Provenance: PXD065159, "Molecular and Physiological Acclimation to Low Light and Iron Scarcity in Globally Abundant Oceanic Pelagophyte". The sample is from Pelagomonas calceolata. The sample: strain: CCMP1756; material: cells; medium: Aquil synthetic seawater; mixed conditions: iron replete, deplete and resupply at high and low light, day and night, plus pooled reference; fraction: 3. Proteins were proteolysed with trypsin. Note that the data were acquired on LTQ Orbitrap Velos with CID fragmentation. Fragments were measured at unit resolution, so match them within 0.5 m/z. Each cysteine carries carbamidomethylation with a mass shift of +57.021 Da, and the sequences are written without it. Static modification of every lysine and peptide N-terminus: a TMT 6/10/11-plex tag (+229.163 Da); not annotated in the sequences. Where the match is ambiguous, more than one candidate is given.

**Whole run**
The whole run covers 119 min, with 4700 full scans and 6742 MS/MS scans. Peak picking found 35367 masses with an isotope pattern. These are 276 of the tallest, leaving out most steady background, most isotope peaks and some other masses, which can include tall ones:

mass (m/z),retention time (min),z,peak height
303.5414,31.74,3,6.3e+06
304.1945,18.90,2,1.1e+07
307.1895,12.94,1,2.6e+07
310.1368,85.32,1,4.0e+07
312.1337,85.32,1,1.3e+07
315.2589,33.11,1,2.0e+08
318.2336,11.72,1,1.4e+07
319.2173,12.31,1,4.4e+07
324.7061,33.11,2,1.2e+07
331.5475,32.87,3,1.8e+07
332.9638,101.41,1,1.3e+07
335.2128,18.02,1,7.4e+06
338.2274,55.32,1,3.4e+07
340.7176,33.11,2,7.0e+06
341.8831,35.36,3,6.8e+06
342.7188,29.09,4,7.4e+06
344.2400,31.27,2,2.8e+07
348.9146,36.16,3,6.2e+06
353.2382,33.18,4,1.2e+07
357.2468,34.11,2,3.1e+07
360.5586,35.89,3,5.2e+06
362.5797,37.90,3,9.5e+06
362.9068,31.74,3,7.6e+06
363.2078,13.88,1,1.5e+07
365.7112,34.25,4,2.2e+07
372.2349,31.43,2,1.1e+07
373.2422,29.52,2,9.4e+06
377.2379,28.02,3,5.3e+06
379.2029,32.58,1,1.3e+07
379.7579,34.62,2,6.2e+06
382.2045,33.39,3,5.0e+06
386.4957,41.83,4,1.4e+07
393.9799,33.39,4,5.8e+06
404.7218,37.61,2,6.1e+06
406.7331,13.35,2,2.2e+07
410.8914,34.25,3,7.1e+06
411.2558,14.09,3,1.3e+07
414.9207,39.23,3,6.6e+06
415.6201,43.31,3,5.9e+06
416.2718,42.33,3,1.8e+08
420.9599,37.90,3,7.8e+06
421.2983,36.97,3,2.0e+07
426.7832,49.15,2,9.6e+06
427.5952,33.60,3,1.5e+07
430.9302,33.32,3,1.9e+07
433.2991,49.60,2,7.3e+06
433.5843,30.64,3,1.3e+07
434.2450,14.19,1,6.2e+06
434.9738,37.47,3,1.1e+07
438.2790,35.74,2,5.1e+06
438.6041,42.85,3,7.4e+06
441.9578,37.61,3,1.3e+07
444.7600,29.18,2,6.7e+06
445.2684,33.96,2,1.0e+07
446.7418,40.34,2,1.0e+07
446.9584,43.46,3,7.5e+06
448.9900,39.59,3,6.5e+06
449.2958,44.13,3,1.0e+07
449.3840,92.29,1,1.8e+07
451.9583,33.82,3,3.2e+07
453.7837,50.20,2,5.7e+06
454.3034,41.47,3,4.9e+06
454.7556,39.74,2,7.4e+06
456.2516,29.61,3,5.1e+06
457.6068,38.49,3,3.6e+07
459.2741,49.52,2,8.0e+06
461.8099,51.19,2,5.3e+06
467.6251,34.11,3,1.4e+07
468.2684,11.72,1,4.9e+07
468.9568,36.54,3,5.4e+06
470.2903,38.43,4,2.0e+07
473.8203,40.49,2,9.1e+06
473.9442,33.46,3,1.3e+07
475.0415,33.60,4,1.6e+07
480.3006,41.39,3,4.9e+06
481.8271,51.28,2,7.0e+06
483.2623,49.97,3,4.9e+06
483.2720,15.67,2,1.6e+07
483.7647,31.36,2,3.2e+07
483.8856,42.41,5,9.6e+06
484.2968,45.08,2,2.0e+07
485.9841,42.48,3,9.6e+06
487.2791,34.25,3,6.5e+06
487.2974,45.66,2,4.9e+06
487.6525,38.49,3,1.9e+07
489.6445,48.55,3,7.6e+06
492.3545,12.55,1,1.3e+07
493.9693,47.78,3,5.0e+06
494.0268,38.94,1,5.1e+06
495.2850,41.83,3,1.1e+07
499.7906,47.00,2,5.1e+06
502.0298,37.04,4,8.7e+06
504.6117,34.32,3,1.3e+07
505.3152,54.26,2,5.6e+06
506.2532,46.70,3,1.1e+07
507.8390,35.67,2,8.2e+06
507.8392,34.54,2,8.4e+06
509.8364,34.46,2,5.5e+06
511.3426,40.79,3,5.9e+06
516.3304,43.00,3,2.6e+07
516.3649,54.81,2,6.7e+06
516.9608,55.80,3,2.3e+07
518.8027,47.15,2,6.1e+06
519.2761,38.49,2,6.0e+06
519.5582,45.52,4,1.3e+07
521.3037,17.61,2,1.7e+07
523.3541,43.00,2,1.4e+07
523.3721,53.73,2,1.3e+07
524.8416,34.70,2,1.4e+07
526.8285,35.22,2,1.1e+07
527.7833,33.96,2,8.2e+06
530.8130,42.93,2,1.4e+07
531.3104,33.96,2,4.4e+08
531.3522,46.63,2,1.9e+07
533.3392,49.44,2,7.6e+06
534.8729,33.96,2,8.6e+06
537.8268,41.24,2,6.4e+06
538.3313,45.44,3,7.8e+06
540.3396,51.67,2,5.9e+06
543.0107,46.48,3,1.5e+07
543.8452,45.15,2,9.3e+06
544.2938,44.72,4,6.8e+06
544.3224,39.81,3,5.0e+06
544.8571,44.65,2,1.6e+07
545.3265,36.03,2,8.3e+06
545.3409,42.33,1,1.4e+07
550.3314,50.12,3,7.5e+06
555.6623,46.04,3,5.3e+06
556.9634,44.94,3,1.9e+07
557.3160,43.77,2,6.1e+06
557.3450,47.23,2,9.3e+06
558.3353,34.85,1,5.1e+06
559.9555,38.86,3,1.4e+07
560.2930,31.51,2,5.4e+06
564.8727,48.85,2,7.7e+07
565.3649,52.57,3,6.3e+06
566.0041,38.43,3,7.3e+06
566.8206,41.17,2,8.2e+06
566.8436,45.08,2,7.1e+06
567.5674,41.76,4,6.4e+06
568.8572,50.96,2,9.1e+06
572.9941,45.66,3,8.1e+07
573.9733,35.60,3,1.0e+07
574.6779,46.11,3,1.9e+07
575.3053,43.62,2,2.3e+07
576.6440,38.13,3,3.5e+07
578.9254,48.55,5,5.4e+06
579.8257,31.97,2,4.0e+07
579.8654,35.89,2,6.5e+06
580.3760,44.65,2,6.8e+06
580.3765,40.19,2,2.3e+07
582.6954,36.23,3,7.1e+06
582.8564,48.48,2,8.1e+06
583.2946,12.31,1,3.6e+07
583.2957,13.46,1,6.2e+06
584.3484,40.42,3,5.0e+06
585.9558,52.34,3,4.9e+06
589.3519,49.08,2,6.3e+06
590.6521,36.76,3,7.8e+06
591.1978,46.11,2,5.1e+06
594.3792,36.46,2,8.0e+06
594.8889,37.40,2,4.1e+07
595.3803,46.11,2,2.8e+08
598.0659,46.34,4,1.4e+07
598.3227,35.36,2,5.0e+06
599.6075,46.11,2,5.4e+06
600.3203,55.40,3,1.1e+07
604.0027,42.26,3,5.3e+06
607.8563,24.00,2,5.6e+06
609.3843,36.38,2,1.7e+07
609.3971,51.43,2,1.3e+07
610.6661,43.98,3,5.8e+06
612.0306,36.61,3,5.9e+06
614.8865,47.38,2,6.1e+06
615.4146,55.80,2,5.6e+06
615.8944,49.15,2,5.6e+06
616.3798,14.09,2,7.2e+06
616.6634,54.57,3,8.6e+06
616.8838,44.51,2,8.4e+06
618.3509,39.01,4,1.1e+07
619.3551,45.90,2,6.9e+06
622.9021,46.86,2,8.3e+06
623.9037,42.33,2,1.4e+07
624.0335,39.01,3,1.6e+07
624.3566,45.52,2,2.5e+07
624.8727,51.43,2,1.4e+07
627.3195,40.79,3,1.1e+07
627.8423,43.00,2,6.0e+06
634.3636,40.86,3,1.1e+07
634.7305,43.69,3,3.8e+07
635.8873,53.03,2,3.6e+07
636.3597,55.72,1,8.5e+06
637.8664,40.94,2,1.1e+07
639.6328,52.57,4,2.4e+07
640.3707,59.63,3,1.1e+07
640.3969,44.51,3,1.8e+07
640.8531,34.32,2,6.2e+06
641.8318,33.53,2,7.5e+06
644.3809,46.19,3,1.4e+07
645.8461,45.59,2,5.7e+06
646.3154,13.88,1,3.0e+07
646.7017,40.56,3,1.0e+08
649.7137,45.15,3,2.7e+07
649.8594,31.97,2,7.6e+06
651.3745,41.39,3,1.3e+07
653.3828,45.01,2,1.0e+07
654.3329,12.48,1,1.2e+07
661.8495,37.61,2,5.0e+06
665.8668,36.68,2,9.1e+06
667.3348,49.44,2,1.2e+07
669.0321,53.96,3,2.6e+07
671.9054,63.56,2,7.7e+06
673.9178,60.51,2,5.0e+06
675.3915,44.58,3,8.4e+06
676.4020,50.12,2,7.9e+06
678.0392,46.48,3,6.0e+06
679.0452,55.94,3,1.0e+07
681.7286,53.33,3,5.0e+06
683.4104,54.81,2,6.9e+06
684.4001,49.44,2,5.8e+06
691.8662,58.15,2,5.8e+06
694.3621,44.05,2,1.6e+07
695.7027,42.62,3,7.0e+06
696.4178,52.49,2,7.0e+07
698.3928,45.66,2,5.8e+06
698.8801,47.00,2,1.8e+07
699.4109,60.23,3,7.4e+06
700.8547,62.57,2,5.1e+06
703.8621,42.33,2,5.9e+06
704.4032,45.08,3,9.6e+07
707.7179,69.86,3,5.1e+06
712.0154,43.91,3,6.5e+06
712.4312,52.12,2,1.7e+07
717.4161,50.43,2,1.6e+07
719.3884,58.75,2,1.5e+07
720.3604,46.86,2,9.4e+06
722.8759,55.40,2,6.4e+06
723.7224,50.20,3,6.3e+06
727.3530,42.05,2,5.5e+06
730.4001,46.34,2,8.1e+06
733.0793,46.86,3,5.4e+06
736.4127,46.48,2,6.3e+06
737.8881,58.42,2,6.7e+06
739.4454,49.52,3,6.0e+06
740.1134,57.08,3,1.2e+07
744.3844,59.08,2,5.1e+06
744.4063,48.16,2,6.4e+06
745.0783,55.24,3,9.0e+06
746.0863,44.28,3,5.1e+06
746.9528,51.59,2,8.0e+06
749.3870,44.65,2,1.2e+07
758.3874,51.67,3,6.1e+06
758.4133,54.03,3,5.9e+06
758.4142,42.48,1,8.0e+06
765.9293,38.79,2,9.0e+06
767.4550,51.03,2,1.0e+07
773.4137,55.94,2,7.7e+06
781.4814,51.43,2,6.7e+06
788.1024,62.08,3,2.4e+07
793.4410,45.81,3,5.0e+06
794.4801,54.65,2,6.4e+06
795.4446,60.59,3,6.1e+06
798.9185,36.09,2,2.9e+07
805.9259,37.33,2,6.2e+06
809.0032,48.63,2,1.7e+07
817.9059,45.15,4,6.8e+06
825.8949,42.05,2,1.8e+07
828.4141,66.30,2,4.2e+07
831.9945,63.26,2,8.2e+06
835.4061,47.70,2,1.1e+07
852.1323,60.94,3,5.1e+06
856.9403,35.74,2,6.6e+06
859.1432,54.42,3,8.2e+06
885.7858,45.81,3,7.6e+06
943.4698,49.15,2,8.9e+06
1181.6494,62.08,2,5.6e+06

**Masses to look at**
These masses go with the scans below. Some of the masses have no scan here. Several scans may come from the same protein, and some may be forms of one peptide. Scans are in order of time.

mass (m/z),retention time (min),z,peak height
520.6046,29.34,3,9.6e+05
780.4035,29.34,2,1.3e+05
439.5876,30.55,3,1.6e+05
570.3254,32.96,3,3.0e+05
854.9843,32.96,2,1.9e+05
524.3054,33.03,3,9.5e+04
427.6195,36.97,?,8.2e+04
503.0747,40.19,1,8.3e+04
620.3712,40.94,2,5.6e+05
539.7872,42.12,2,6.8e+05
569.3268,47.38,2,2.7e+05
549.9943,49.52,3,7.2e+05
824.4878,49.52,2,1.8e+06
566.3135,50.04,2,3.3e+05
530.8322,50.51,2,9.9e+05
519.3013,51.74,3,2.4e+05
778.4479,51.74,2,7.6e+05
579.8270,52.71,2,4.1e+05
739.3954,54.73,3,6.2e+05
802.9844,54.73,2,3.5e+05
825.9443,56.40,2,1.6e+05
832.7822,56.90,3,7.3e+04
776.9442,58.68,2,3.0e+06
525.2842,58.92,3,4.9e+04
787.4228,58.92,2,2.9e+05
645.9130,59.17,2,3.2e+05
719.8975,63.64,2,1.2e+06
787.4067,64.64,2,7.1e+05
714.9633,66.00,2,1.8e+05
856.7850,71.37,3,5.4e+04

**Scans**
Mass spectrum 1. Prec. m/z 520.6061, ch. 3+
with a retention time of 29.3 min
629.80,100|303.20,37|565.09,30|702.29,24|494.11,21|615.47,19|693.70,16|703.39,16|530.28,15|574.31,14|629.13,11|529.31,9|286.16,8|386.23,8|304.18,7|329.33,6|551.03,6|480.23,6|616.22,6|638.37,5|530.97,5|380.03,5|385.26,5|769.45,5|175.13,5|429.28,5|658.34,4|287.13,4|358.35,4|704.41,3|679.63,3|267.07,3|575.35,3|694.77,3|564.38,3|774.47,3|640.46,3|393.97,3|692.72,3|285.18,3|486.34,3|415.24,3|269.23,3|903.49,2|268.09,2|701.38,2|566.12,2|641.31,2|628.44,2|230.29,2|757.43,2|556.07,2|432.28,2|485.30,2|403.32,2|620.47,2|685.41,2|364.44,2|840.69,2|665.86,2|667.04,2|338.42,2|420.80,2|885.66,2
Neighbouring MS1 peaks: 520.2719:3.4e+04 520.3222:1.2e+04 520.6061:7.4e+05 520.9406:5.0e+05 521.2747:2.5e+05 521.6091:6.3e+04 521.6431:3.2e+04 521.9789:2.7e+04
Assignment: GVDREAEAAEQR, high, 99%
Annotation: 175.13 is y1, 285.18 is y2-H2O, 286.16 is y2-NH3, 303.20 is y2, 358.35 is a2, 386.23 is b2, 415.24 is y3-NH3, 429.28 is b6 2+, 432.28 is y3, 494.11 is b7 2+, 529.31 is b8 2+, 530.28 is y9 2+, 565.09 is b9 2+, 574.31 is y5, 575.35 is y5 iso1, 629.80 is b10 2+, 693.70 is b11 2+, 769.45 is b5-NH3, 774.47 is y7, 903.49 is y8

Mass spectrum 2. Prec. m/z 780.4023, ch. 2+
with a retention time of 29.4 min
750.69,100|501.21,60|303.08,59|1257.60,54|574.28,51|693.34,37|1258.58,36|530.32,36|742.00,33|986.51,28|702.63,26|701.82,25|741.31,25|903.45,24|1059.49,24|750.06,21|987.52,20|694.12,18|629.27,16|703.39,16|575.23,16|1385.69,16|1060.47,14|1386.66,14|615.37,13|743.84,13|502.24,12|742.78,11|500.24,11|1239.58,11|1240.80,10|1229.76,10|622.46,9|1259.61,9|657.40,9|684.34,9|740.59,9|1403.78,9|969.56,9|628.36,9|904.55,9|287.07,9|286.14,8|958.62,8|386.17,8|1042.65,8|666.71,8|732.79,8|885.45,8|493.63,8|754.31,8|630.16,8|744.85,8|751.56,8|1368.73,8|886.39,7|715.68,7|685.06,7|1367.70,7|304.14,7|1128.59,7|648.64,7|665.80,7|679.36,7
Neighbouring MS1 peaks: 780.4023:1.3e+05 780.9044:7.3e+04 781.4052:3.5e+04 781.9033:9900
Same neutral mass as scan 1, in a different charge state and at about the same time. Recurring here: that scan's b2, b11 2+, y2, y5, y8 and y9 2+.
Assignment: GVDREAEAAEQR, high, 99%
Annotation: 286.14 is y2-NH3, 287.07 is b1, 303.08 is y2, 386.17 is b2, 501.21 is b3, 502.24 is b3 iso1, 530.32 is y9 2+, 574.28 is y5, 575.23 is y5 iso1, 657.40 is b4, 693.34 is b11 2+, 885.45 is y8-H2O, 903.45 is y8, 904.55 is y8 iso1, 969.56 is b7-NH3, 986.51 is b7, 987.52 is b7 iso1, 1059.49 is y9, 1060.47 is y9 iso1, 1128.59 is b9, 1239.58 is b10-H2O, 1257.60 is b10, 1258.58 is b10 iso1, 1367.70 is b11-H2O, 1368.73 is b11-NH3, 1385.69 is b11, 1386.66 is b11 iso1

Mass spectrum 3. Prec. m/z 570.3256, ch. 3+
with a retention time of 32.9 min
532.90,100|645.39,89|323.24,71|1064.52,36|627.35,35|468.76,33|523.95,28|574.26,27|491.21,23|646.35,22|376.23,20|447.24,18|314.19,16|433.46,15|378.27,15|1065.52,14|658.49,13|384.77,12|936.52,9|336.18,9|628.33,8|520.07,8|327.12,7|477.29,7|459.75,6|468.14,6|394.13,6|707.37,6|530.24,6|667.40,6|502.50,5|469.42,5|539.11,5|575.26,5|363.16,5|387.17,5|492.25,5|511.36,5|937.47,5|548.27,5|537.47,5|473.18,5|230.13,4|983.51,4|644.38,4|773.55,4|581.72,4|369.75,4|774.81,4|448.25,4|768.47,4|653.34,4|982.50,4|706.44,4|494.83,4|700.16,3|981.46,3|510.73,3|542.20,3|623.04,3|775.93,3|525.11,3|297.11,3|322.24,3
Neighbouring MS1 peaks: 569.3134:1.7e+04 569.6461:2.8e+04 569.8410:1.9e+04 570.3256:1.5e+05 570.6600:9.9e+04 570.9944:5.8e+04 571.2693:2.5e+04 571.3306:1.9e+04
Assignment: ENTPPPAQPTAK, high, 99%
Annotation: 323.24 is y4 2+, 336.18 is b4 2+, 376.23 is y1, 384.77 is b5 2+, 387.17 is y5 2+, 433.46 is b6 2+, 447.24 is y2, 448.25 is y2 iso1, 468.76 is b7 2+, 473.18 is b2, 523.95 is b8-H2O 2+, 532.90 is b8 2+, 548.27 is y3, 574.26 is b3, 575.26 is b3 iso1, 627.35 is y4-H2O, 645.39 is y4, 646.35 is y4 iso1, 653.34 is b4-H2O, 658.49 is b11-H2O 2+, 768.47 is b5, 773.55 is y5, 936.52 is b7, 937.47 is b7 iso1, 1064.52 is b8, 1065.52 is b8 iso1

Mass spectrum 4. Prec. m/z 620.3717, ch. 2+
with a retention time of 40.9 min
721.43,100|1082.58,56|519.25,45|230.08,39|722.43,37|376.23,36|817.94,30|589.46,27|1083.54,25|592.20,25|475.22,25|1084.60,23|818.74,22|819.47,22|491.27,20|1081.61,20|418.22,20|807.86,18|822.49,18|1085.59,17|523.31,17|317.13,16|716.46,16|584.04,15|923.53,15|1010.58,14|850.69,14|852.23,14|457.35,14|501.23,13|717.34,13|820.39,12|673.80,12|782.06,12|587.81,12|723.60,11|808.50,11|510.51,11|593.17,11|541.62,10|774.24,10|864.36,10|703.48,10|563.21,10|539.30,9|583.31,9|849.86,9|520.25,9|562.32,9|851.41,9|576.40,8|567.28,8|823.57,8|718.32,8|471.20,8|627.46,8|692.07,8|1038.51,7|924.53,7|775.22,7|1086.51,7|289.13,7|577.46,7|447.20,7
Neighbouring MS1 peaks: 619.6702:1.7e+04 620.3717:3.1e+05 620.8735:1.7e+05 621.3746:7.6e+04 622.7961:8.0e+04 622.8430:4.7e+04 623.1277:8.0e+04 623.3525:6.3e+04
Assignment: STTPTFK, high, 98%
Annotation: 289.13 is a1, 317.13 is b1, 376.23 is y1, 418.22 is b2, 491.27 is a3, 501.23 is b3-H2O, 519.25 is b3, 520.25 is b3 iso1, 523.31 is y2, 721.43 is y4, 722.43 is y4 iso1, 822.49 is y5, 823.57 is y5 iso1, 864.36 is b6, 923.53 is y6, 924.53 is y6 iso1

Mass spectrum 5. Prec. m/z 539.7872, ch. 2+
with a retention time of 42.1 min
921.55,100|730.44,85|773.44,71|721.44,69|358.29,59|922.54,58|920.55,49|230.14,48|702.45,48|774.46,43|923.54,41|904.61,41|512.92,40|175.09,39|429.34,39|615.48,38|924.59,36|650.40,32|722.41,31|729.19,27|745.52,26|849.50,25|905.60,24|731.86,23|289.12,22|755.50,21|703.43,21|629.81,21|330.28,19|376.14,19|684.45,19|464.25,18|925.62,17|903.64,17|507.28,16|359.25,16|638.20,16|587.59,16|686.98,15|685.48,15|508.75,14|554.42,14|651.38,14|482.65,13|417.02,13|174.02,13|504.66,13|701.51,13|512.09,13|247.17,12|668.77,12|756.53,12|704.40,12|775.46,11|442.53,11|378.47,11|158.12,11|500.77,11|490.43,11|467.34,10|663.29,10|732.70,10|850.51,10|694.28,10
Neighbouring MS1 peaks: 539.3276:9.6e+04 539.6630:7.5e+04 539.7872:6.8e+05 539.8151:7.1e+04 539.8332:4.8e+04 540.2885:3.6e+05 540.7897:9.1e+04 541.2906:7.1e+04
Assignment: QAWSAMR, high, 99%
Annotation: 158.12 is y1-NH3, 175.09 is y1, 330.28 is a1, 358.29 is b1, 429.34 is b2, 464.25 is y4, 615.48 is b3, 650.40 is y5, 651.38 is y5 iso1, 684.45 is b4-H2O, 702.45 is b4, 721.44 is y6, 722.41 is y6 iso1, 745.52 is a5, 755.50 is b5-H2O, 756.53 is b5-H2O iso1, 773.44 is b5, 774.46 is b5 iso1, 904.61 is b6, 905.60 is b6 iso1

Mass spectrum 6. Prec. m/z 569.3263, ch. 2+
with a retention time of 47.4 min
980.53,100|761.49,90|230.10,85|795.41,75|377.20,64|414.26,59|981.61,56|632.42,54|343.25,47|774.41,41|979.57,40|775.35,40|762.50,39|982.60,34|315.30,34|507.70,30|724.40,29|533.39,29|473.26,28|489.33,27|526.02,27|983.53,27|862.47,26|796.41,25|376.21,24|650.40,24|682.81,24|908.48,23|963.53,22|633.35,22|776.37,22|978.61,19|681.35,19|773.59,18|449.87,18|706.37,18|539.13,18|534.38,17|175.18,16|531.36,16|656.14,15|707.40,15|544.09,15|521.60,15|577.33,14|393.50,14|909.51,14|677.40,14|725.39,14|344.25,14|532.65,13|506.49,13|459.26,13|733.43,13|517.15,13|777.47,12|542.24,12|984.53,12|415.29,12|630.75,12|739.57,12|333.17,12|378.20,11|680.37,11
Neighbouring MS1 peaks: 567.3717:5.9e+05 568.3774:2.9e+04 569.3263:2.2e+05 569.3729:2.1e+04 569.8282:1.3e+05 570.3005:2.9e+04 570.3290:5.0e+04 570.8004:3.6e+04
Assignment: LAFAETTR, high, 99%
Annotation: 175.18 is y1, 315.30 is a1, 343.25 is b1, 377.20 is y3, 378.20 is y3 iso1, 414.26 is b2, 415.29 is b2 iso1, 533.39 is a3, 577.33 is y5, 632.42 is b4, 633.35 is b4 iso1, 706.37 is y6-H2O, 724.40 is y6, 725.39 is y6 iso1, 733.43 is a5, 761.49 is b5, 762.50 is b5 iso1, 795.41 is y7, 796.41 is y7 iso1, 862.47 is b6, 963.53 is b7

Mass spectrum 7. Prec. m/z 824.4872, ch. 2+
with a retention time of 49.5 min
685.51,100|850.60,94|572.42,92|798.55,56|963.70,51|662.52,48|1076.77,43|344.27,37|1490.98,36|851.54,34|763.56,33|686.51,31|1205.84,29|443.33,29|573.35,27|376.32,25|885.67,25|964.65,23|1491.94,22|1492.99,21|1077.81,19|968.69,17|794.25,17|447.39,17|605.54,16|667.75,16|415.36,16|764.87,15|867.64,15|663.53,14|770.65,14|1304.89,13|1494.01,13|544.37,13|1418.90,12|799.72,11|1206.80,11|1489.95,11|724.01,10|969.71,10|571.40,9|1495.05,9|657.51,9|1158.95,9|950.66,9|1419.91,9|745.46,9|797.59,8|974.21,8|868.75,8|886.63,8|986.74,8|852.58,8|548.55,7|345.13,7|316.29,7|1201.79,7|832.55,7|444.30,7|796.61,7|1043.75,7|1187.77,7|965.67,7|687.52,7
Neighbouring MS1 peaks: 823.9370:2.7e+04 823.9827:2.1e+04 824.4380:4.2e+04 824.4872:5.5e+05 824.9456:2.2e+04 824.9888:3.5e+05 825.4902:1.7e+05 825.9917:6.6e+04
Assignment: NVELLSTGGTAK, high, 99%
Annotation: 316.29 is a1, 344.27 is b1, 376.32 is y1, 415.36 is a2, 443.33 is b2, 444.30 is b2 iso1, 447.39 is y2, 544.37 is a3, 548.55 is y3, 572.42 is b3, 573.35 is b3 iso1, 605.54 is y4, 657.51 is a4, 662.52 is y5, 663.53 is y5 iso1, 685.51 is b4, 686.51 is b4 iso1, 745.46 is y6-H2O, 763.56 is y6, 770.65 is a5, 798.55 is b5, 799.72 is b5 iso1, 832.55 is y7-H2O, 850.60 is y7, 851.54 is y7 iso1, 867.64 is b6-H2O, 868.75 is b6-H2O iso1, 885.67 is b6, 886.63 is b6 iso1, 963.70 is y8, 964.65 is y8 iso1, 968.69 is b7-H2O, 969.71 is b7-H2O iso1, 986.74 is b7, 1043.75 is b8, 1076.77 is y9, 1077.81 is y9 iso1, 1187.77 is y10-H2O, 1201.79 is b10, 1205.84 is y10, 1206.80 is y10 iso1, 1304.89 is y11

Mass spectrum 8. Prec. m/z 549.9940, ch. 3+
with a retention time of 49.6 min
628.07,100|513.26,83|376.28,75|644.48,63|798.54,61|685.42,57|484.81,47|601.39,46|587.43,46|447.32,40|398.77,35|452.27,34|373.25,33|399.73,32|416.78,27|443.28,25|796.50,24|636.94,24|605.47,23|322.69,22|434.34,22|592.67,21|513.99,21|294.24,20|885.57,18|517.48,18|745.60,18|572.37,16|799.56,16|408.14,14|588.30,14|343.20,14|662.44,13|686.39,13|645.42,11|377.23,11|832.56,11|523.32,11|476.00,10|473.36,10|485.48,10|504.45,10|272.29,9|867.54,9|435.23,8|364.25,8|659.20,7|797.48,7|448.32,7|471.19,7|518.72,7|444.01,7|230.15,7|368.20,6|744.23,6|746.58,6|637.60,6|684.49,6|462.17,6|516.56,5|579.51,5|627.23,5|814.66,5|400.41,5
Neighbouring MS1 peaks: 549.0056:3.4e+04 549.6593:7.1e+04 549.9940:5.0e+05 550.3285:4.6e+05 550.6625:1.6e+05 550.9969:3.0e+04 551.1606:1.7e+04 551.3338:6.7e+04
Same neutral mass as scan 7, at another charge and at about the same time. Shared peaks include that scan's b3, b4, b5, b6, y1, y2, y4 and y5.
Assignment: NVELLSTGGTAK, high, 99%
Annotation: 376.28 is y1, 377.23 is y1 iso1, 416.78 is y7-H2O 2+, 434.34 is b6-H2O 2+, 443.28 is b2 or b6 2+, 447.32 is y2, 448.32 is y2 iso1, 484.81 is b7-H2O 2+, 513.26 is b8-H2O 2+, 572.37 is b3, 601.39 is b10 2+, 605.47 is y4, 628.07 is b11-H2O 2+, 636.94 is b11 2+, 662.44 is y5, 685.42 is b4, 686.39 is b4 iso1, 798.54 is b5, 799.56 is b5 iso1, 867.54 is b6-H2O, 885.57 is b6

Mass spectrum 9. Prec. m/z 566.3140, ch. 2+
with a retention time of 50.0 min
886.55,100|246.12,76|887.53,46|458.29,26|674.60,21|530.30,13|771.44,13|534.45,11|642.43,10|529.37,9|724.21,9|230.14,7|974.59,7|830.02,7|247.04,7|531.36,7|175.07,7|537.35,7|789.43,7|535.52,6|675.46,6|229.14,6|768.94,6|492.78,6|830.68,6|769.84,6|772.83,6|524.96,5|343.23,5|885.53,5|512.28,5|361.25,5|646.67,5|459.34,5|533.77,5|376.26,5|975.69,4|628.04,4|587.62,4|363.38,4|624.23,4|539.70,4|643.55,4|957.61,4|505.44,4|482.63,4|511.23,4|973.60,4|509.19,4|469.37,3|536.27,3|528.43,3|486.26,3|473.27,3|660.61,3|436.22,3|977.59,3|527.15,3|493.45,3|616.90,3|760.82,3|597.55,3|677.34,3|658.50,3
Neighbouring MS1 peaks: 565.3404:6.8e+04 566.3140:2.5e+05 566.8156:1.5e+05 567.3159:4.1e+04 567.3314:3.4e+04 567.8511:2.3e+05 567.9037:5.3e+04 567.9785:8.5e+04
Assignment: LDALEDAR, high, 99%
Annotation: 175.07 is y1, 229.14 is y2-NH3, 246.12 is y2, 361.25 is y3, 458.29 is b2, 459.34 is b2 iso1, 473.27 is y4-NH3, 511.23 is b3-H2O, 529.37 is b3, 642.43 is b4, 643.55 is b4 iso1, 771.44 is b5, 789.43 is y7, 886.55 is b6, 887.53 is b6 iso1, 957.61 is b7

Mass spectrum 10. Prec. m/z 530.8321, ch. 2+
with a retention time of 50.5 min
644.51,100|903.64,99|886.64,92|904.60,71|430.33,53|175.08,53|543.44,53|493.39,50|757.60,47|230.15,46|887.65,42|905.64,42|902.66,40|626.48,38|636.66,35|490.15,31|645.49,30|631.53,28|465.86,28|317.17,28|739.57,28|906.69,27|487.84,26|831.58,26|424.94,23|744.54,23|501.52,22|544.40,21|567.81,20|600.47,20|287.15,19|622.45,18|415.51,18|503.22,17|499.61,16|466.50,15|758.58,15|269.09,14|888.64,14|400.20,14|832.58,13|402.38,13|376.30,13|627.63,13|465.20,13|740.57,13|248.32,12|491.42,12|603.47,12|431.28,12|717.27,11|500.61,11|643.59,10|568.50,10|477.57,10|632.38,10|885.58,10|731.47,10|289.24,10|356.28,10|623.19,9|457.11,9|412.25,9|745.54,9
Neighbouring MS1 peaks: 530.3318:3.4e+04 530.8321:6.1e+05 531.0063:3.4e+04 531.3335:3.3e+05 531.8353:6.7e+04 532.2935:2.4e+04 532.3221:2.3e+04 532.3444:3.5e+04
Assignment: SLLTIER, fairly high, 90%
Annotation: 175.08 is y1, 289.24 is a1, 317.17 is b1, 402.38 is a2, 412.25 is b2-H2O, 430.33 is b2, 431.28 is b2 iso1, 543.44 is b3, 544.40 is b3 iso1, 626.48 is b4-H2O, 627.63 is b4-H2O iso1, 631.53 is y5, 632.38 is y5 iso1, 644.51 is b4, 645.49 is b4 iso1, 739.57 is b5-H2O, 740.57 is b5-H2O iso1, 744.54 is y6, 745.54 is y6 iso1, 757.60 is b5, 758.58 is b5 iso1, 886.64 is b6, 887.65 is b6 iso1

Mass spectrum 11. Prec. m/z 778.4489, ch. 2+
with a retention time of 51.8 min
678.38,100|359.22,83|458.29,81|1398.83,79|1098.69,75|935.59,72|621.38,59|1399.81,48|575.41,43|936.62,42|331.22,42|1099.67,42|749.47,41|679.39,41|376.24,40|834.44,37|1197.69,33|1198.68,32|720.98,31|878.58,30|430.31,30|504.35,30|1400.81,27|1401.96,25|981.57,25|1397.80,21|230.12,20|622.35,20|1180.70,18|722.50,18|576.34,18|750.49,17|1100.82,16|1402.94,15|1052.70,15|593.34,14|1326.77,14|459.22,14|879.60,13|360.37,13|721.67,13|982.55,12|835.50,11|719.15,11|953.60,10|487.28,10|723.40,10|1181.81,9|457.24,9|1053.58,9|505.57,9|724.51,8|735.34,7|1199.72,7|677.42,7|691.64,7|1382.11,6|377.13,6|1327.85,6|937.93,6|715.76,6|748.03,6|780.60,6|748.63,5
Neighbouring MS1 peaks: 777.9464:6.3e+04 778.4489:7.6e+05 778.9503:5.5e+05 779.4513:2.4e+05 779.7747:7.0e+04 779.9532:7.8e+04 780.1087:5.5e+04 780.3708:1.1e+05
Assignment: EVYGVGFAQK, high, 98%
Annotation: 331.22 is a1, 359.22 is b1, 360.37 is b1 iso1, 376.24 is y1, 377.13 is y1 iso1, 430.31 is a2, 458.29 is b2, 459.22 is b2 iso1, 487.28 is y2-NH3, 504.35 is y2, 575.41 is y3, 576.34 is y3 iso1, 593.34 is a3, 621.38 is b3, 622.35 is b3 iso1, 678.38 is b4, 679.39 is b4 iso1, 722.50 is y4, 723.40 is y4 iso1, 834.44 is b6, 835.50 is b6 iso1, 878.58 is y6, 879.60 is y6 iso1, 935.59 is y7, 936.62 is y7 iso1, 981.57 is b7, 982.55 is b7 iso1, 1052.70 is b8, 1053.58 is b8 iso1, 1098.69 is y8, 1099.67 is y8 iso1, 1180.70 is b9 or y9-NH3, 1197.69 is y9, 1198.68 is y9 iso1

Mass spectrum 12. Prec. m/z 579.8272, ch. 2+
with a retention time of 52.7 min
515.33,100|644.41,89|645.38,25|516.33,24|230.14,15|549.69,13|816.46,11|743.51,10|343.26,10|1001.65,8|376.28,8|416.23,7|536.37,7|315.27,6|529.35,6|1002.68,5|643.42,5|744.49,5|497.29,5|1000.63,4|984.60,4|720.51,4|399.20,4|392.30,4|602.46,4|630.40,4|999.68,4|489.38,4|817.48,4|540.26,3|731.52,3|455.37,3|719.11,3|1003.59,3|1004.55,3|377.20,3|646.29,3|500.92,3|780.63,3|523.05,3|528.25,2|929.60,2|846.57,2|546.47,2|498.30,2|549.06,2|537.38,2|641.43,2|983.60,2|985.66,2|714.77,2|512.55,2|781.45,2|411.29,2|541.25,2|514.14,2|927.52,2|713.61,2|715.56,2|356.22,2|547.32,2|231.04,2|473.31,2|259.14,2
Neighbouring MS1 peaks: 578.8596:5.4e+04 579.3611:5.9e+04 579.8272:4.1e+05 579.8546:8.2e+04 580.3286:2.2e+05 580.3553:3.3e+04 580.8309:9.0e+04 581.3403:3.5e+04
Assignment: IWDVPSGR, fairly high, 90%
Annotation: 315.27 is a1, 343.26 is b1, 399.20 is y4-NH3, 416.23 is y4, 497.29 is y5-H2O, 515.33 is y5, 516.33 is y5 iso1, 529.35 is b2, 630.40 is y6, 644.41 is b3, 645.38 is b3 iso1, 743.51 is b4, 744.49 is b4 iso1, 816.46 is y7, 817.48 is y7 iso1, 927.52 is b6, 984.60 is b7, 985.66 is b7 iso1

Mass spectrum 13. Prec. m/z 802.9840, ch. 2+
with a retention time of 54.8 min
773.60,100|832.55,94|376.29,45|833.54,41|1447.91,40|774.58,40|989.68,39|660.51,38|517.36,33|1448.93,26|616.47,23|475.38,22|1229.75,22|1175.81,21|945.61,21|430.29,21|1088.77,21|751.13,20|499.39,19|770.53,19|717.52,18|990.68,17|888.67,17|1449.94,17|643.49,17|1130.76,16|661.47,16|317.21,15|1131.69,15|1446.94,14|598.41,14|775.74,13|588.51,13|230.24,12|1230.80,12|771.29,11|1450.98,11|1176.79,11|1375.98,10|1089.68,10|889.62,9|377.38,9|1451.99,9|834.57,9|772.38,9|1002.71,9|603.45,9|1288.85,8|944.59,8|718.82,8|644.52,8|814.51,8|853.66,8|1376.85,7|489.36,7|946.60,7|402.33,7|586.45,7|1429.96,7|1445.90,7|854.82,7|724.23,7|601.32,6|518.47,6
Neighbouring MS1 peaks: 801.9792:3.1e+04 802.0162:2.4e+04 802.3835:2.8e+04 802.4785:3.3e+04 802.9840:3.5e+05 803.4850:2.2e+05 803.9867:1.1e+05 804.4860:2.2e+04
Assignment: SLSVTDLGQVK, high, 99%
Annotation: 317.21 is b1, 376.29 is y1, 377.38 is y1 iso1, 402.33 is a2, 430.29 is b2, 475.38 is y2, 489.36 is a3, 499.39 is b3-H2O, 517.36 is b3, 518.47 is b3 iso1, 586.45 is y3-NH3, 588.51 is a4 or y9 2+, 598.41 is b4-H2O, 603.45 is y3, 616.47 is b4, 643.49 is y4-NH3, 644.52 is y4-NH3 iso1, 660.51 is y4, 661.47 is y4 iso1, 717.52 is b5, 773.60 is y5, 774.58 is y5 iso1, 814.51 is b6-H2O, 832.55 is b6, 833.54 is b6 iso1, 888.67 is y6, 889.62 is y6 iso1, 945.61 is b7, 946.60 is b7 iso1, 989.68 is y7, 990.68 is y7 iso1, 1002.71 is b8, 1088.77 is y8, 1089.68 is y8 iso1, 1130.76 is b9, 1131.69 is b9 iso1, 1175.81 is y9, 1176.79 is y9 iso1, 1229.75 is b10, 1230.80 is b10 iso1, 1288.85 is y10

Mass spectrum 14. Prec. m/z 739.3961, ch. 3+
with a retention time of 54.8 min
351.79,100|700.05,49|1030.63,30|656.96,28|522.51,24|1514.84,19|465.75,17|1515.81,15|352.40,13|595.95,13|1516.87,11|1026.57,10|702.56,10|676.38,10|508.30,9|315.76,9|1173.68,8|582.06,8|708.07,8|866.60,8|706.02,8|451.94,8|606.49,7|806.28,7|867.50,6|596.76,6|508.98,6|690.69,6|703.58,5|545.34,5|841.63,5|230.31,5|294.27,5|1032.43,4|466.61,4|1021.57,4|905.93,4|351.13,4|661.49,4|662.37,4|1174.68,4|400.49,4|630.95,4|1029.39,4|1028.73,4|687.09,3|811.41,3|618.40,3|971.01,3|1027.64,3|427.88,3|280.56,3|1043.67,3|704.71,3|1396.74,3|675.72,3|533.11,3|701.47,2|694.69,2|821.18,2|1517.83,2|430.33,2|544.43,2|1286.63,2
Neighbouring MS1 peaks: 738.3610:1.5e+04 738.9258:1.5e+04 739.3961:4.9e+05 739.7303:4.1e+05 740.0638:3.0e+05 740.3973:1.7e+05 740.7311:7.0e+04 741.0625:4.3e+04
Assignment: KDPMIFCEMKET, high, 99%
Annotation: 351.79 is b2 2+, 400.49 is b3 2+, 465.75 is b4 2+, 522.51 is b5 2+, 595.95 is b6 2+, 606.49 is y3, 656.96 is b10 3+, 700.05 is b11 3+, 702.56 is b2, 703.58 is b2 iso1, 866.60 is y5, 1026.57 is y6, 1027.64 is y6 iso1, 1043.67 is b5, 1173.68 is y7, 1174.68 is y7 iso1, 1286.63 is y8, 1514.84 is y10, 1515.81 is y10 iso1

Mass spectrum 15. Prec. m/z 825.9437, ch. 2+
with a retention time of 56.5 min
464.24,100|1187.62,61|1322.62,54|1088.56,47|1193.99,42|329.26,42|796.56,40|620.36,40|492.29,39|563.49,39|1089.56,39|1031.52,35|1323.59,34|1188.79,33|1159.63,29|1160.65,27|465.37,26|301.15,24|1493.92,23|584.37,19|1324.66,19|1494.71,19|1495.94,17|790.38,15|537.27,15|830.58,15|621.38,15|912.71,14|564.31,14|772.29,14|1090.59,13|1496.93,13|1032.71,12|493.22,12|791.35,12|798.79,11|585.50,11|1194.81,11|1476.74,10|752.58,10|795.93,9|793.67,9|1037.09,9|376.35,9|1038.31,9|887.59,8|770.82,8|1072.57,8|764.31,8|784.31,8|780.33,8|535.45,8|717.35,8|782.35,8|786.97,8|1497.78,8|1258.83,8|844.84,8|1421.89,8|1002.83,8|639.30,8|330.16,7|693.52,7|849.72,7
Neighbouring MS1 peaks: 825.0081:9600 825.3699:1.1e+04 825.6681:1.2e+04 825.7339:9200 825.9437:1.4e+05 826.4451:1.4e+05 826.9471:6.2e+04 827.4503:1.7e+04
Assignment: VYAGPLGNADAFAR, high, 99%
Annotation: 301.15 is a1, 329.26 is b1, 464.24 is y4, 465.37 is y4 iso1, 492.29 is b2, 493.22 is b2 iso1, 535.45 is a3, 563.49 is b3, 564.31 is b3 iso1, 620.36 is b4, 621.38 is b4 iso1, 717.35 is b5, 764.31 is y7, 830.58 is b6, 887.59 is b7, 1031.52 is y10, 1032.71 is y10 iso1, 1072.57 is b9, 1088.56 is y11, 1089.56 is y11 iso1, 1159.63 is y12, 1187.62 is b10, 1188.79 is b10 iso1, 1258.83 is b11, 1322.62 is y13, 1323.59 is y13 iso1, 1476.74 is b13

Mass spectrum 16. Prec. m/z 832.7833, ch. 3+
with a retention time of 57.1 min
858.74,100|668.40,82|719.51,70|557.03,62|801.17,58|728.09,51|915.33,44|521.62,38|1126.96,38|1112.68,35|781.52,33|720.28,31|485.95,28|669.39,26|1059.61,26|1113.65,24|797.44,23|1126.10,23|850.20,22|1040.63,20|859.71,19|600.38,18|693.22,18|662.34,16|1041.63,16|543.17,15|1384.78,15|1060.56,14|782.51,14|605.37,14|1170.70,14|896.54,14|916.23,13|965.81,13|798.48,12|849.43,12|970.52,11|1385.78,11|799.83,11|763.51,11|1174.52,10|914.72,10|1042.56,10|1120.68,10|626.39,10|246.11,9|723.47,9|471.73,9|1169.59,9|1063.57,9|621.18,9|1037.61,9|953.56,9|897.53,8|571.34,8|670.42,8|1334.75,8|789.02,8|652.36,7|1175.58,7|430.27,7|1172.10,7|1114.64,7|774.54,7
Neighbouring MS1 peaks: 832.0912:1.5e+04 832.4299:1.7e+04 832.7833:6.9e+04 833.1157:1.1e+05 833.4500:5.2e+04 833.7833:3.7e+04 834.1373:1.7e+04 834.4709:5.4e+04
Assignment: RAGVVEEAAPLDYDLPPLDAR, high, 99%
Annotation: 246.11 is y2, 485.95 is b7 2+, 521.62 is b8 2+, 557.03 is b9 2+, 571.34 is y5, 605.37 is b10 2+, 662.34 is b11 2+, 668.40 is y6, 669.39 is y6 iso1, 693.22 is y12 2+, 719.51 is b12 2+, 728.09 is y13 2+, 763.51 is y7-H2O, 781.52 is y7, 782.51 is y7 iso1, 801.17 is b13 2+, 858.74 is b14 2+, 896.54 is y8, 897.53 is y8 iso1, 915.33 is b15 2+, 953.56 is b7-NH3, 970.52 is b7, 1059.61 is y9, 1060.56 is y9 iso1, 1112.68 is b9, 1113.65 is b9 iso1, 1126.10 is b19 2+, 1174.52 is y10, 1175.58 is y10 iso1, 1384.78 is y12, 1385.78 is y12 iso1

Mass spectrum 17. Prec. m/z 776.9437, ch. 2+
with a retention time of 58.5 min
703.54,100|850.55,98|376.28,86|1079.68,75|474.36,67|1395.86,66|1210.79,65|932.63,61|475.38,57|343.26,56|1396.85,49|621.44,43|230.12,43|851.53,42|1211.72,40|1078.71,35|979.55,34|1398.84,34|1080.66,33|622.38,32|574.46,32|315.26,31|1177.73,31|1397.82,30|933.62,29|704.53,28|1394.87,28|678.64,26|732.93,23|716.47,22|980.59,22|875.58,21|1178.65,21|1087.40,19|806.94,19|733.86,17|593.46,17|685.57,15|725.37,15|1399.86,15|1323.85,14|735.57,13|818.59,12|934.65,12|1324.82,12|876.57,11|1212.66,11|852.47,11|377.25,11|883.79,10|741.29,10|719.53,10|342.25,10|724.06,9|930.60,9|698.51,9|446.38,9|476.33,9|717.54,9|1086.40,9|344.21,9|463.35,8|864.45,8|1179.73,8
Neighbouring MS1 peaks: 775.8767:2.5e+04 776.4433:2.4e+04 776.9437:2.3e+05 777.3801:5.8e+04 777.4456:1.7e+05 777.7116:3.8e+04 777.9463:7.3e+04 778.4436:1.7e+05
Assignment: IMFGGDEVVK, high, 99%
Annotation: 315.26 is a1, 343.26 is b1, 376.28 is y1, 377.25 is y1 iso1, 446.38 is a2, 474.36 is b2, 574.46 is y3, 593.46 is a3, 621.44 is b3, 685.57 is y4-H2O, 703.54 is y4, 704.53 is y4 iso1, 735.57 is b5, 818.59 is y5, 850.55 is b6, 851.53 is b6 iso1, 875.58 is y6, 876.57 is y6 iso1, 932.63 is y7, 933.62 is y7 iso1, 979.55 is b7, 980.59 is b7 iso1, 1078.71 is b8, 1079.68 is y8, 1080.66 is y8 iso1, 1177.73 is b9, 1178.65 is b9 iso1, 1210.79 is y9, 1211.72 is y9 iso1

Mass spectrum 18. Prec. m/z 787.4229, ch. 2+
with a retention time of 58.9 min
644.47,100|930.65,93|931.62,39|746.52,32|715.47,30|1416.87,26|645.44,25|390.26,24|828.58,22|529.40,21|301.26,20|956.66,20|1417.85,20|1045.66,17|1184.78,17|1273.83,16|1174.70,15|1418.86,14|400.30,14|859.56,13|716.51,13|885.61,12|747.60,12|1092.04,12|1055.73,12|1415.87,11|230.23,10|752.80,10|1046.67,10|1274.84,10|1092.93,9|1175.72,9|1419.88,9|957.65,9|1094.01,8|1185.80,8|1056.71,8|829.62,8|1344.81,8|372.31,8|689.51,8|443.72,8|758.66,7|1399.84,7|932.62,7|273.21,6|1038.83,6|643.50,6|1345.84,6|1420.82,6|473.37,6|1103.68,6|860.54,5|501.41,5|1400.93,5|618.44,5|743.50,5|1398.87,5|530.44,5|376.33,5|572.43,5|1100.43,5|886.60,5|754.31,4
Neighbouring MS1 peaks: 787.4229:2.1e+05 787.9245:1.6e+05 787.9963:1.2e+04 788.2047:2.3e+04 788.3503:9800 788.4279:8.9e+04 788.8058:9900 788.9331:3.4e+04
Assignment: AVEDAIGAVESGAR, high, 99%
Annotation: 273.21 is a1, 301.26 is b1, 390.26 is y4, 400.30 is b2, 529.40 is b3, 530.44 is b3 iso1, 618.44 is y6, 644.47 is b4, 645.44 is b4 iso1, 689.51 is y7, 715.47 is b5, 716.51 is b5 iso1, 746.52 is y8, 747.60 is y8 iso1, 828.58 is b6, 829.62 is b6 iso1, 859.56 is y9, 860.54 is y9 iso1, 885.61 is b7, 886.60 is b7 iso1, 930.65 is y10, 931.62 is y10 iso1, 956.66 is b8, 957.65 is b8 iso1, 1045.66 is y11, 1046.67 is y11 iso1, 1055.73 is b9, 1056.71 is b9 iso1, 1174.70 is y12, 1175.72 is y12 iso1, 1184.78 is b10, 1185.80 is b10 iso1, 1273.83 is y13, 1274.84 is y13 iso1, 1399.84 is b13, 1400.93 is b13 iso1

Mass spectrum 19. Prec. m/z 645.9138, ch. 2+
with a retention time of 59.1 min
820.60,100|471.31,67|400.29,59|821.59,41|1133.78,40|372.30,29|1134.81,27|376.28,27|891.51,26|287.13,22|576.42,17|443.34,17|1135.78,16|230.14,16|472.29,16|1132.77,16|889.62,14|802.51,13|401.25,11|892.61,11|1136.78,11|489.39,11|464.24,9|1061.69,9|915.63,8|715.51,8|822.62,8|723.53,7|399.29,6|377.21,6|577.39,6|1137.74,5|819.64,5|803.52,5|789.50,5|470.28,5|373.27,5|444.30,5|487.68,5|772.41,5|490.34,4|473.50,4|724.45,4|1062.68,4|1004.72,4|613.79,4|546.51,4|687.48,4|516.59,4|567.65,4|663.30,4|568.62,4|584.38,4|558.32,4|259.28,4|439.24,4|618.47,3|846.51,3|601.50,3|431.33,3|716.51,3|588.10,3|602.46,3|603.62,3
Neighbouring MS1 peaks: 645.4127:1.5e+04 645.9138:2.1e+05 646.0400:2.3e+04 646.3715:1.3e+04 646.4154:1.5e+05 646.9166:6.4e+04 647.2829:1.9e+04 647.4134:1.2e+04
Assignment: GLAPFSLK, high, 99%
Annotation: 259.28 is a1, 287.13 is b1, 372.30 is a2, 376.28 is y1, 377.21 is y1 iso1, 400.29 is b2, 401.25 is b2 iso1, 443.34 is a3, 471.31 is b3, 472.29 is b3 iso1, 489.39 is y2, 490.34 is y2 iso1, 558.32 is y3-H2O, 576.42 is y3, 577.39 is y3 iso1, 687.48 is a5, 715.51 is b5, 716.51 is b5 iso1, 723.53 is y4, 802.51 is b6, 820.60 is y5, 821.59 is y5 iso1, 891.51 is y6, 892.61 is y6 iso1, 915.63 is b7, 1004.72 is y7

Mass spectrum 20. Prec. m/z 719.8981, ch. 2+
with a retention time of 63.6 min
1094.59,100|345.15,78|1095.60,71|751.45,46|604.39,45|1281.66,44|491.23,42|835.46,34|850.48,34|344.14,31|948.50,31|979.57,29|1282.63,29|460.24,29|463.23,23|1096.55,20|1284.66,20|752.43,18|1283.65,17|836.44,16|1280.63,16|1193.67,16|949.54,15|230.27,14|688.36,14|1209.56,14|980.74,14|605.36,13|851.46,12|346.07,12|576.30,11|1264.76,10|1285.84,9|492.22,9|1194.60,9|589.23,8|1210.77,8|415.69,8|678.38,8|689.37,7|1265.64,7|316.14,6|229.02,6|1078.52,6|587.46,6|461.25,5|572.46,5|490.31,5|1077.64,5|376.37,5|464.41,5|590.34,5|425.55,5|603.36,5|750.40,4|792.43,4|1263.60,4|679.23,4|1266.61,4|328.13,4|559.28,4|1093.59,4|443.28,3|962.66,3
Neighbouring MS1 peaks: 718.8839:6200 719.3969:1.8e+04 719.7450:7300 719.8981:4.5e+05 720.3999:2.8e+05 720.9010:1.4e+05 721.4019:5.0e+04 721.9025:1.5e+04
Assignment: NFLFVEDVAR, high, 99%
Annotation: 316.14 is a1, 328.13 is y3-NH3, 344.14 is b1, 345.15 is y3, 443.28 is y4-NH3, 460.24 is y4, 461.25 is y4 iso1, 463.23 is a2, 491.23 is b2, 492.22 is b2 iso1, 576.30 is a3, 587.46 is b3-NH3, 589.23 is y5, 604.39 is b3, 605.36 is b3 iso1, 688.36 is y6, 689.37 is y6 iso1, 751.45 is b4, 752.43 is b4 iso1, 835.46 is y7, 836.44 is y7 iso1, 850.48 is b5, 851.46 is b5 iso1, 948.50 is y8, 949.54 is y8 iso1, 962.66 is b6-NH3, 979.57 is b6, 980.74 is b6 iso1, 1078.52 is y9-NH3, 1094.59 is b7, 1095.60 is y9, 1096.55 is y9 iso1, 1193.67 is b8, 1194.60 is b8 iso1, 1264.76 is b9, 1265.64 is b9 iso1

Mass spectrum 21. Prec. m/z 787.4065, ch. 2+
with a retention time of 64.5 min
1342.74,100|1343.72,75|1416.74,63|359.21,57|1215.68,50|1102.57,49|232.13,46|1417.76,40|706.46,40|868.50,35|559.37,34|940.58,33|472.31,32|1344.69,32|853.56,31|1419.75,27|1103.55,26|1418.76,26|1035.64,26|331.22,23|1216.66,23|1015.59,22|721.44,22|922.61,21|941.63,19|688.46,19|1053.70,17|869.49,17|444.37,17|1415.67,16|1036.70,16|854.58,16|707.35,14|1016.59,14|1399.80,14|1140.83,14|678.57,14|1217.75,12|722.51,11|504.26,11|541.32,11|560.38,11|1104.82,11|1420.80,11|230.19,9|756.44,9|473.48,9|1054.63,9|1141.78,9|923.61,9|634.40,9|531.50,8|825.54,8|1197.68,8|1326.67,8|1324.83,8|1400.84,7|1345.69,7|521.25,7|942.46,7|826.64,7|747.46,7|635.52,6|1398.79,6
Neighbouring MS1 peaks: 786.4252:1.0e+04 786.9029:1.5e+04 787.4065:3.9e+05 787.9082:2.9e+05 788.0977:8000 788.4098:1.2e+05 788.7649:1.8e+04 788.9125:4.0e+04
Assignment: ELSFFSISSDGR, high, 99%
Annotation: 232.13 is y2, 331.22 is a1, 359.21 is b1, 444.37 is a2, 472.31 is b2, 473.48 is b2 iso1, 504.26 is y5-NH3, 521.25 is y5, 531.50 is a3, 541.32 is b3-H2O, 559.37 is b3, 560.38 is b3 iso1, 634.40 is y6, 688.46 is b4-H2O, 706.46 is b4, 707.35 is b4 iso1, 721.44 is y7, 722.51 is y7 iso1, 825.54 is a5, 853.56 is b5, 854.58 is b5 iso1, 868.50 is y8, 869.49 is y8 iso1, 922.61 is b6-H2O, 923.61 is b6-H2O iso1, 940.58 is b6, 941.63 is b6 iso1, 1015.59 is y9, 1016.59 is y9 iso1, 1035.64 is b7-H2O, 1036.70 is b7-H2O iso1, 1053.70 is b7, 1054.63 is b7 iso1, 1102.57 is y10, 1103.55 is y10 iso1, 1140.83 is b8, 1141.78 is b8 iso1, 1197.68 is y11-H2O, 1215.68 is y11, 1216.66 is y11 iso1, 1324.83 is b10-H2O, 1342.74 is b10, 1343.72 is b10 iso1, 1399.80 is b11, 1400.84 is b11 iso1

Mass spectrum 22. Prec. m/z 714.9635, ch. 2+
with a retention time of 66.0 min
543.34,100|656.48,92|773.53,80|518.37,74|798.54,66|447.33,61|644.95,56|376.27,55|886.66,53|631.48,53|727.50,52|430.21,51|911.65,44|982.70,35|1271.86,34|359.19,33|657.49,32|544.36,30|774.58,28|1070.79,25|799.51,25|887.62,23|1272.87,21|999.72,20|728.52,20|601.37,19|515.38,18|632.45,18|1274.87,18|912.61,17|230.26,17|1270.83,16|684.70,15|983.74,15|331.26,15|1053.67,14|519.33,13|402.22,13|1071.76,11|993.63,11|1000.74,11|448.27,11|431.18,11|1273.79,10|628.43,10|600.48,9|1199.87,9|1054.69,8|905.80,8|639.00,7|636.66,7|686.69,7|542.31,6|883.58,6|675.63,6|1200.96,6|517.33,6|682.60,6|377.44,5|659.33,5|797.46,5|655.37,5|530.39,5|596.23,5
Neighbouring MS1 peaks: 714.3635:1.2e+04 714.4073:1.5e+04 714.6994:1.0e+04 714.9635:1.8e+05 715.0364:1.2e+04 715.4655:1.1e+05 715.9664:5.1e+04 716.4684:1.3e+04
Assignment: EALLAALAAK, high, 99%
Annotation: 331.26 is a1, 359.19 is b1, 376.27 is y1, 377.44 is y1 iso1, 402.22 is a2, 430.21 is b2, 431.18 is b2 iso1, 447.33 is y2, 448.27 is y2 iso1, 515.38 is a3, 518.37 is y3, 519.33 is y3 iso1, 543.34 is b3, 544.36 is b3 iso1, 628.43 is a4, 631.48 is y4, 632.45 is y4 iso1, 656.48 is b4, 657.49 is b4 iso1, 727.50 is b5, 728.52 is b5 iso1, 773.53 is y6, 774.58 is y6 iso1, 798.54 is b6, 799.51 is b6 iso1, 883.58 is a7, 886.66 is y7, 887.62 is y7 iso1, 911.65 is b7, 912.61 is b7 iso1, 982.70 is b8, 983.74 is b8 iso1, 999.72 is y8, 1000.74 is y8 iso1, 1053.67 is b9, 1054.69 is b9 iso1, 1070.79 is y9, 1071.76 is y9 iso1

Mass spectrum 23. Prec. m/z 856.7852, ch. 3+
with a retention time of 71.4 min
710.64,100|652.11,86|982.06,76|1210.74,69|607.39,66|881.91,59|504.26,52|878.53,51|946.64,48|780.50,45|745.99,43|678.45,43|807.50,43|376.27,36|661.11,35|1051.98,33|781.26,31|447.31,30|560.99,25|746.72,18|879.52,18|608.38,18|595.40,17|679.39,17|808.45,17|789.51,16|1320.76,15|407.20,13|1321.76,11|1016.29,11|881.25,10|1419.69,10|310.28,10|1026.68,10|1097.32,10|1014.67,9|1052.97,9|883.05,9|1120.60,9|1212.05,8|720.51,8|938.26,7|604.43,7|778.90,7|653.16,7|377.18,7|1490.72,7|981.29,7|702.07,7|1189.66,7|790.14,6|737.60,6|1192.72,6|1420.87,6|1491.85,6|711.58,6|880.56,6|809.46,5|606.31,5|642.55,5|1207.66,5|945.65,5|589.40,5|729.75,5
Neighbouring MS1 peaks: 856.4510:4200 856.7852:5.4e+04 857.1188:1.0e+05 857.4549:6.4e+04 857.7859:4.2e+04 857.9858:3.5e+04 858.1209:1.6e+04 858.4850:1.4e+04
Assignment: DDLFNTNASIVASLAEACAK, high, 99%
Annotation: 376.27 is y1, 377.18 is y1 iso1, 447.31 is y2, 560.99 is b8 2+, 589.40 is y3-H2O, 604.43 is b9 2+, 607.39 is y3, 608.38 is y3 iso1, 652.11 is b10-H2O 2+, 661.11 is b10 2+, 678.45 is y4, 679.39 is y4 iso1, 710.64 is b11 2+, 720.51 is b4, 745.99 is b12 2+, 780.50 is b13-H2O 2+, 789.51 is b13 2+ or y5-H2O, 807.50 is y5, 808.45 is y5 iso1, 878.53 is y6, 879.52 is y6 iso1, 881.91 is b15 2+, 1097.32 is b19 2+, 1120.60 is b8, 1189.66 is b9-H2O, 1207.66 is b9, 1320.76 is b10, 1321.76 is b10 iso1, 1419.69 is b11, 1420.87 is b11 iso1, 1490.72 is b12, 1491.85 is b12 iso1

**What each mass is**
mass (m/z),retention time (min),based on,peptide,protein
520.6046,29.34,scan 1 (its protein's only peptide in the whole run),GVDREAEAAEQR,ubiquitinyl hydrolase 1 (A0A7S3ZMQ7) (rests on one peptide)
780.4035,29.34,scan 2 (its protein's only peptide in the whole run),GVDREAEAAEQR,ubiquitinyl hydrolase 1 (A0A7S3ZMQ7) (rests on one peptide)
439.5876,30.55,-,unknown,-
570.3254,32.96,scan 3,ENTPPPAQPTAK,C-CAP/cofactor C-like domain-containing protein (A0A8J2SYG5)
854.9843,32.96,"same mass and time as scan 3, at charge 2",ENTPPPAQPTAK,C-CAP/cofactor C-like domain-containing protein (A0A8J2SYG5)
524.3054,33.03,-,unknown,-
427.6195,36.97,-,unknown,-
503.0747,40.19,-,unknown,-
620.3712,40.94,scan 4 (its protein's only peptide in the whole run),STTPTFK,NADH:ubiquinone oxidoreductase intermediate-associated protein 30 domain-containing protein (A0A8J2SYT0) (rests on one peptide)
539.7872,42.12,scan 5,QAWSAMR,C-CAP/cofactor C-like domain-containing protein (A0A8J2SYG5)
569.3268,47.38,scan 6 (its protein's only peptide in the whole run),LAFAETTR,ArsA/GET3 Anion-transporting ATPase-like domain-containing protein (A0A7S4A6K7) (rests on one peptide)
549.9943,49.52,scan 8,NVELLSTGGTAK,MGS-like domain-containing protein (A0A7S4E539)
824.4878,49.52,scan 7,NVELLSTGGTAK,MGS-like domain-containing protein (A0A7S4E539)
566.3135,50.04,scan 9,LDALEDAR,Uncharacterized protein (A0A8J2S7F7)
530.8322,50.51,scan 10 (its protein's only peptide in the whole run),SLLTIER,Mitochondrial carrier protein (A0A8J2SAC8) (rests on one peptide)
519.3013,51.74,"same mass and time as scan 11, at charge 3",EVYGVGFAQK,MGS-like domain-containing protein (A0A7S4E539)
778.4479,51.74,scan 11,EVYGVGFAQK,MGS-like domain-containing protein (A0A7S4E539)
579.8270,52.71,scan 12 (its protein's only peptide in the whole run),IWDVPSGR,Dynein assembly factor with WD repeat domains 1 (A0A8J2WUJ8) (rests on one peptide)
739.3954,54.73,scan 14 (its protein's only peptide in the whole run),KDPMIFCEMKET,Adaptor protein ClpS core domain-containing protein (A0A7S4A0W4) (rests on one peptide)
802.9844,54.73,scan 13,SLSVTDLGQVK,Phospholipid-transporting ATPase (A0A8J2T0X8)
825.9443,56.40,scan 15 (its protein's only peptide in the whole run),VYAGPLGNADAFAR,Ppx/GppA phosphatase N-terminal domain-containing protein (A0A8J2X214) (rests on one peptide)
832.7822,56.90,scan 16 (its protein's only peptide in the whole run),RAGVVEEAAPLDYDLPPLDAR,HTH OST-type domain-containing protein (A0A7S3ZR07) (rests on one peptide)
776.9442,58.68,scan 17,IMFGGDEVVK,Malate dehydrogenase (A0A6S8SZ53)
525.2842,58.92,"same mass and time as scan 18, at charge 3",AVEDAIGAVESGAR,Uncharacterized protein (A0A8J2S7F7)
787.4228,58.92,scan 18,AVEDAIGAVESGAR,Uncharacterized protein (A0A8J2S7F7)
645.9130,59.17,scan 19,GLAPFSLK,Phospholipid-transporting ATPase (A0A8J2T0X8)
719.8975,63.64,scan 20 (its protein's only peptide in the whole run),NFLFVEDVAR,NAD(P)-binding domain-containing protein (A0A8J2SVE1) (rests on one peptide)
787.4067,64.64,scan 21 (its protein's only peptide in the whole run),ELSFFSISSDGR,Uncharacterized protein (A0A6S8WJB2) (rests on one peptide)
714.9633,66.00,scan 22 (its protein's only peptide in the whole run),EALLAALAAK,RanBP2-type domain-containing protein (A0A8J2SSF3) (rests on one peptide)
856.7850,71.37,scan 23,DDLFNTNASIVASLAEACAK,Malate dehydrogenase (A0A6S8SZ53)

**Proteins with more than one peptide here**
- Scans 3 and 5: 2 peptides of C-CAP/cofactor C-like domain-containing protein (PECAL_5P07310, A0A8J2SYG5). These scans cover residues 81-87 and 225-236 of its 457 residues.
- Scans 7, 8 and 11: 2 peptides of MGS-like domain-containing protein (PCAL00307_LOCUS6265, A0A7S4E539). These scans cover residues 83-94 and 445-454 of its 661 residues.
- Scans 9 and 18: 2 peptides of Uncharacterized protein (PECAL_1P17830, A0A8J2S7F7). These scans cover residues 195-202 and 362-375 of its 565 residues.
- Scans 13 and 19: 2 peptides of Phospholipid-transporting ATPase (PECAL_5P22250, A0A8J2T0X8). These scans cover residues 451-461 and 808-815 of its 1278 residues.
- Scans 17 and 23: 2 peptides of Malate dehydrogenase (PCAL00307_LOCUS5299, A0A6S8SZ53). These scans cover residues 141-160 and 259-268 of its 365 residues.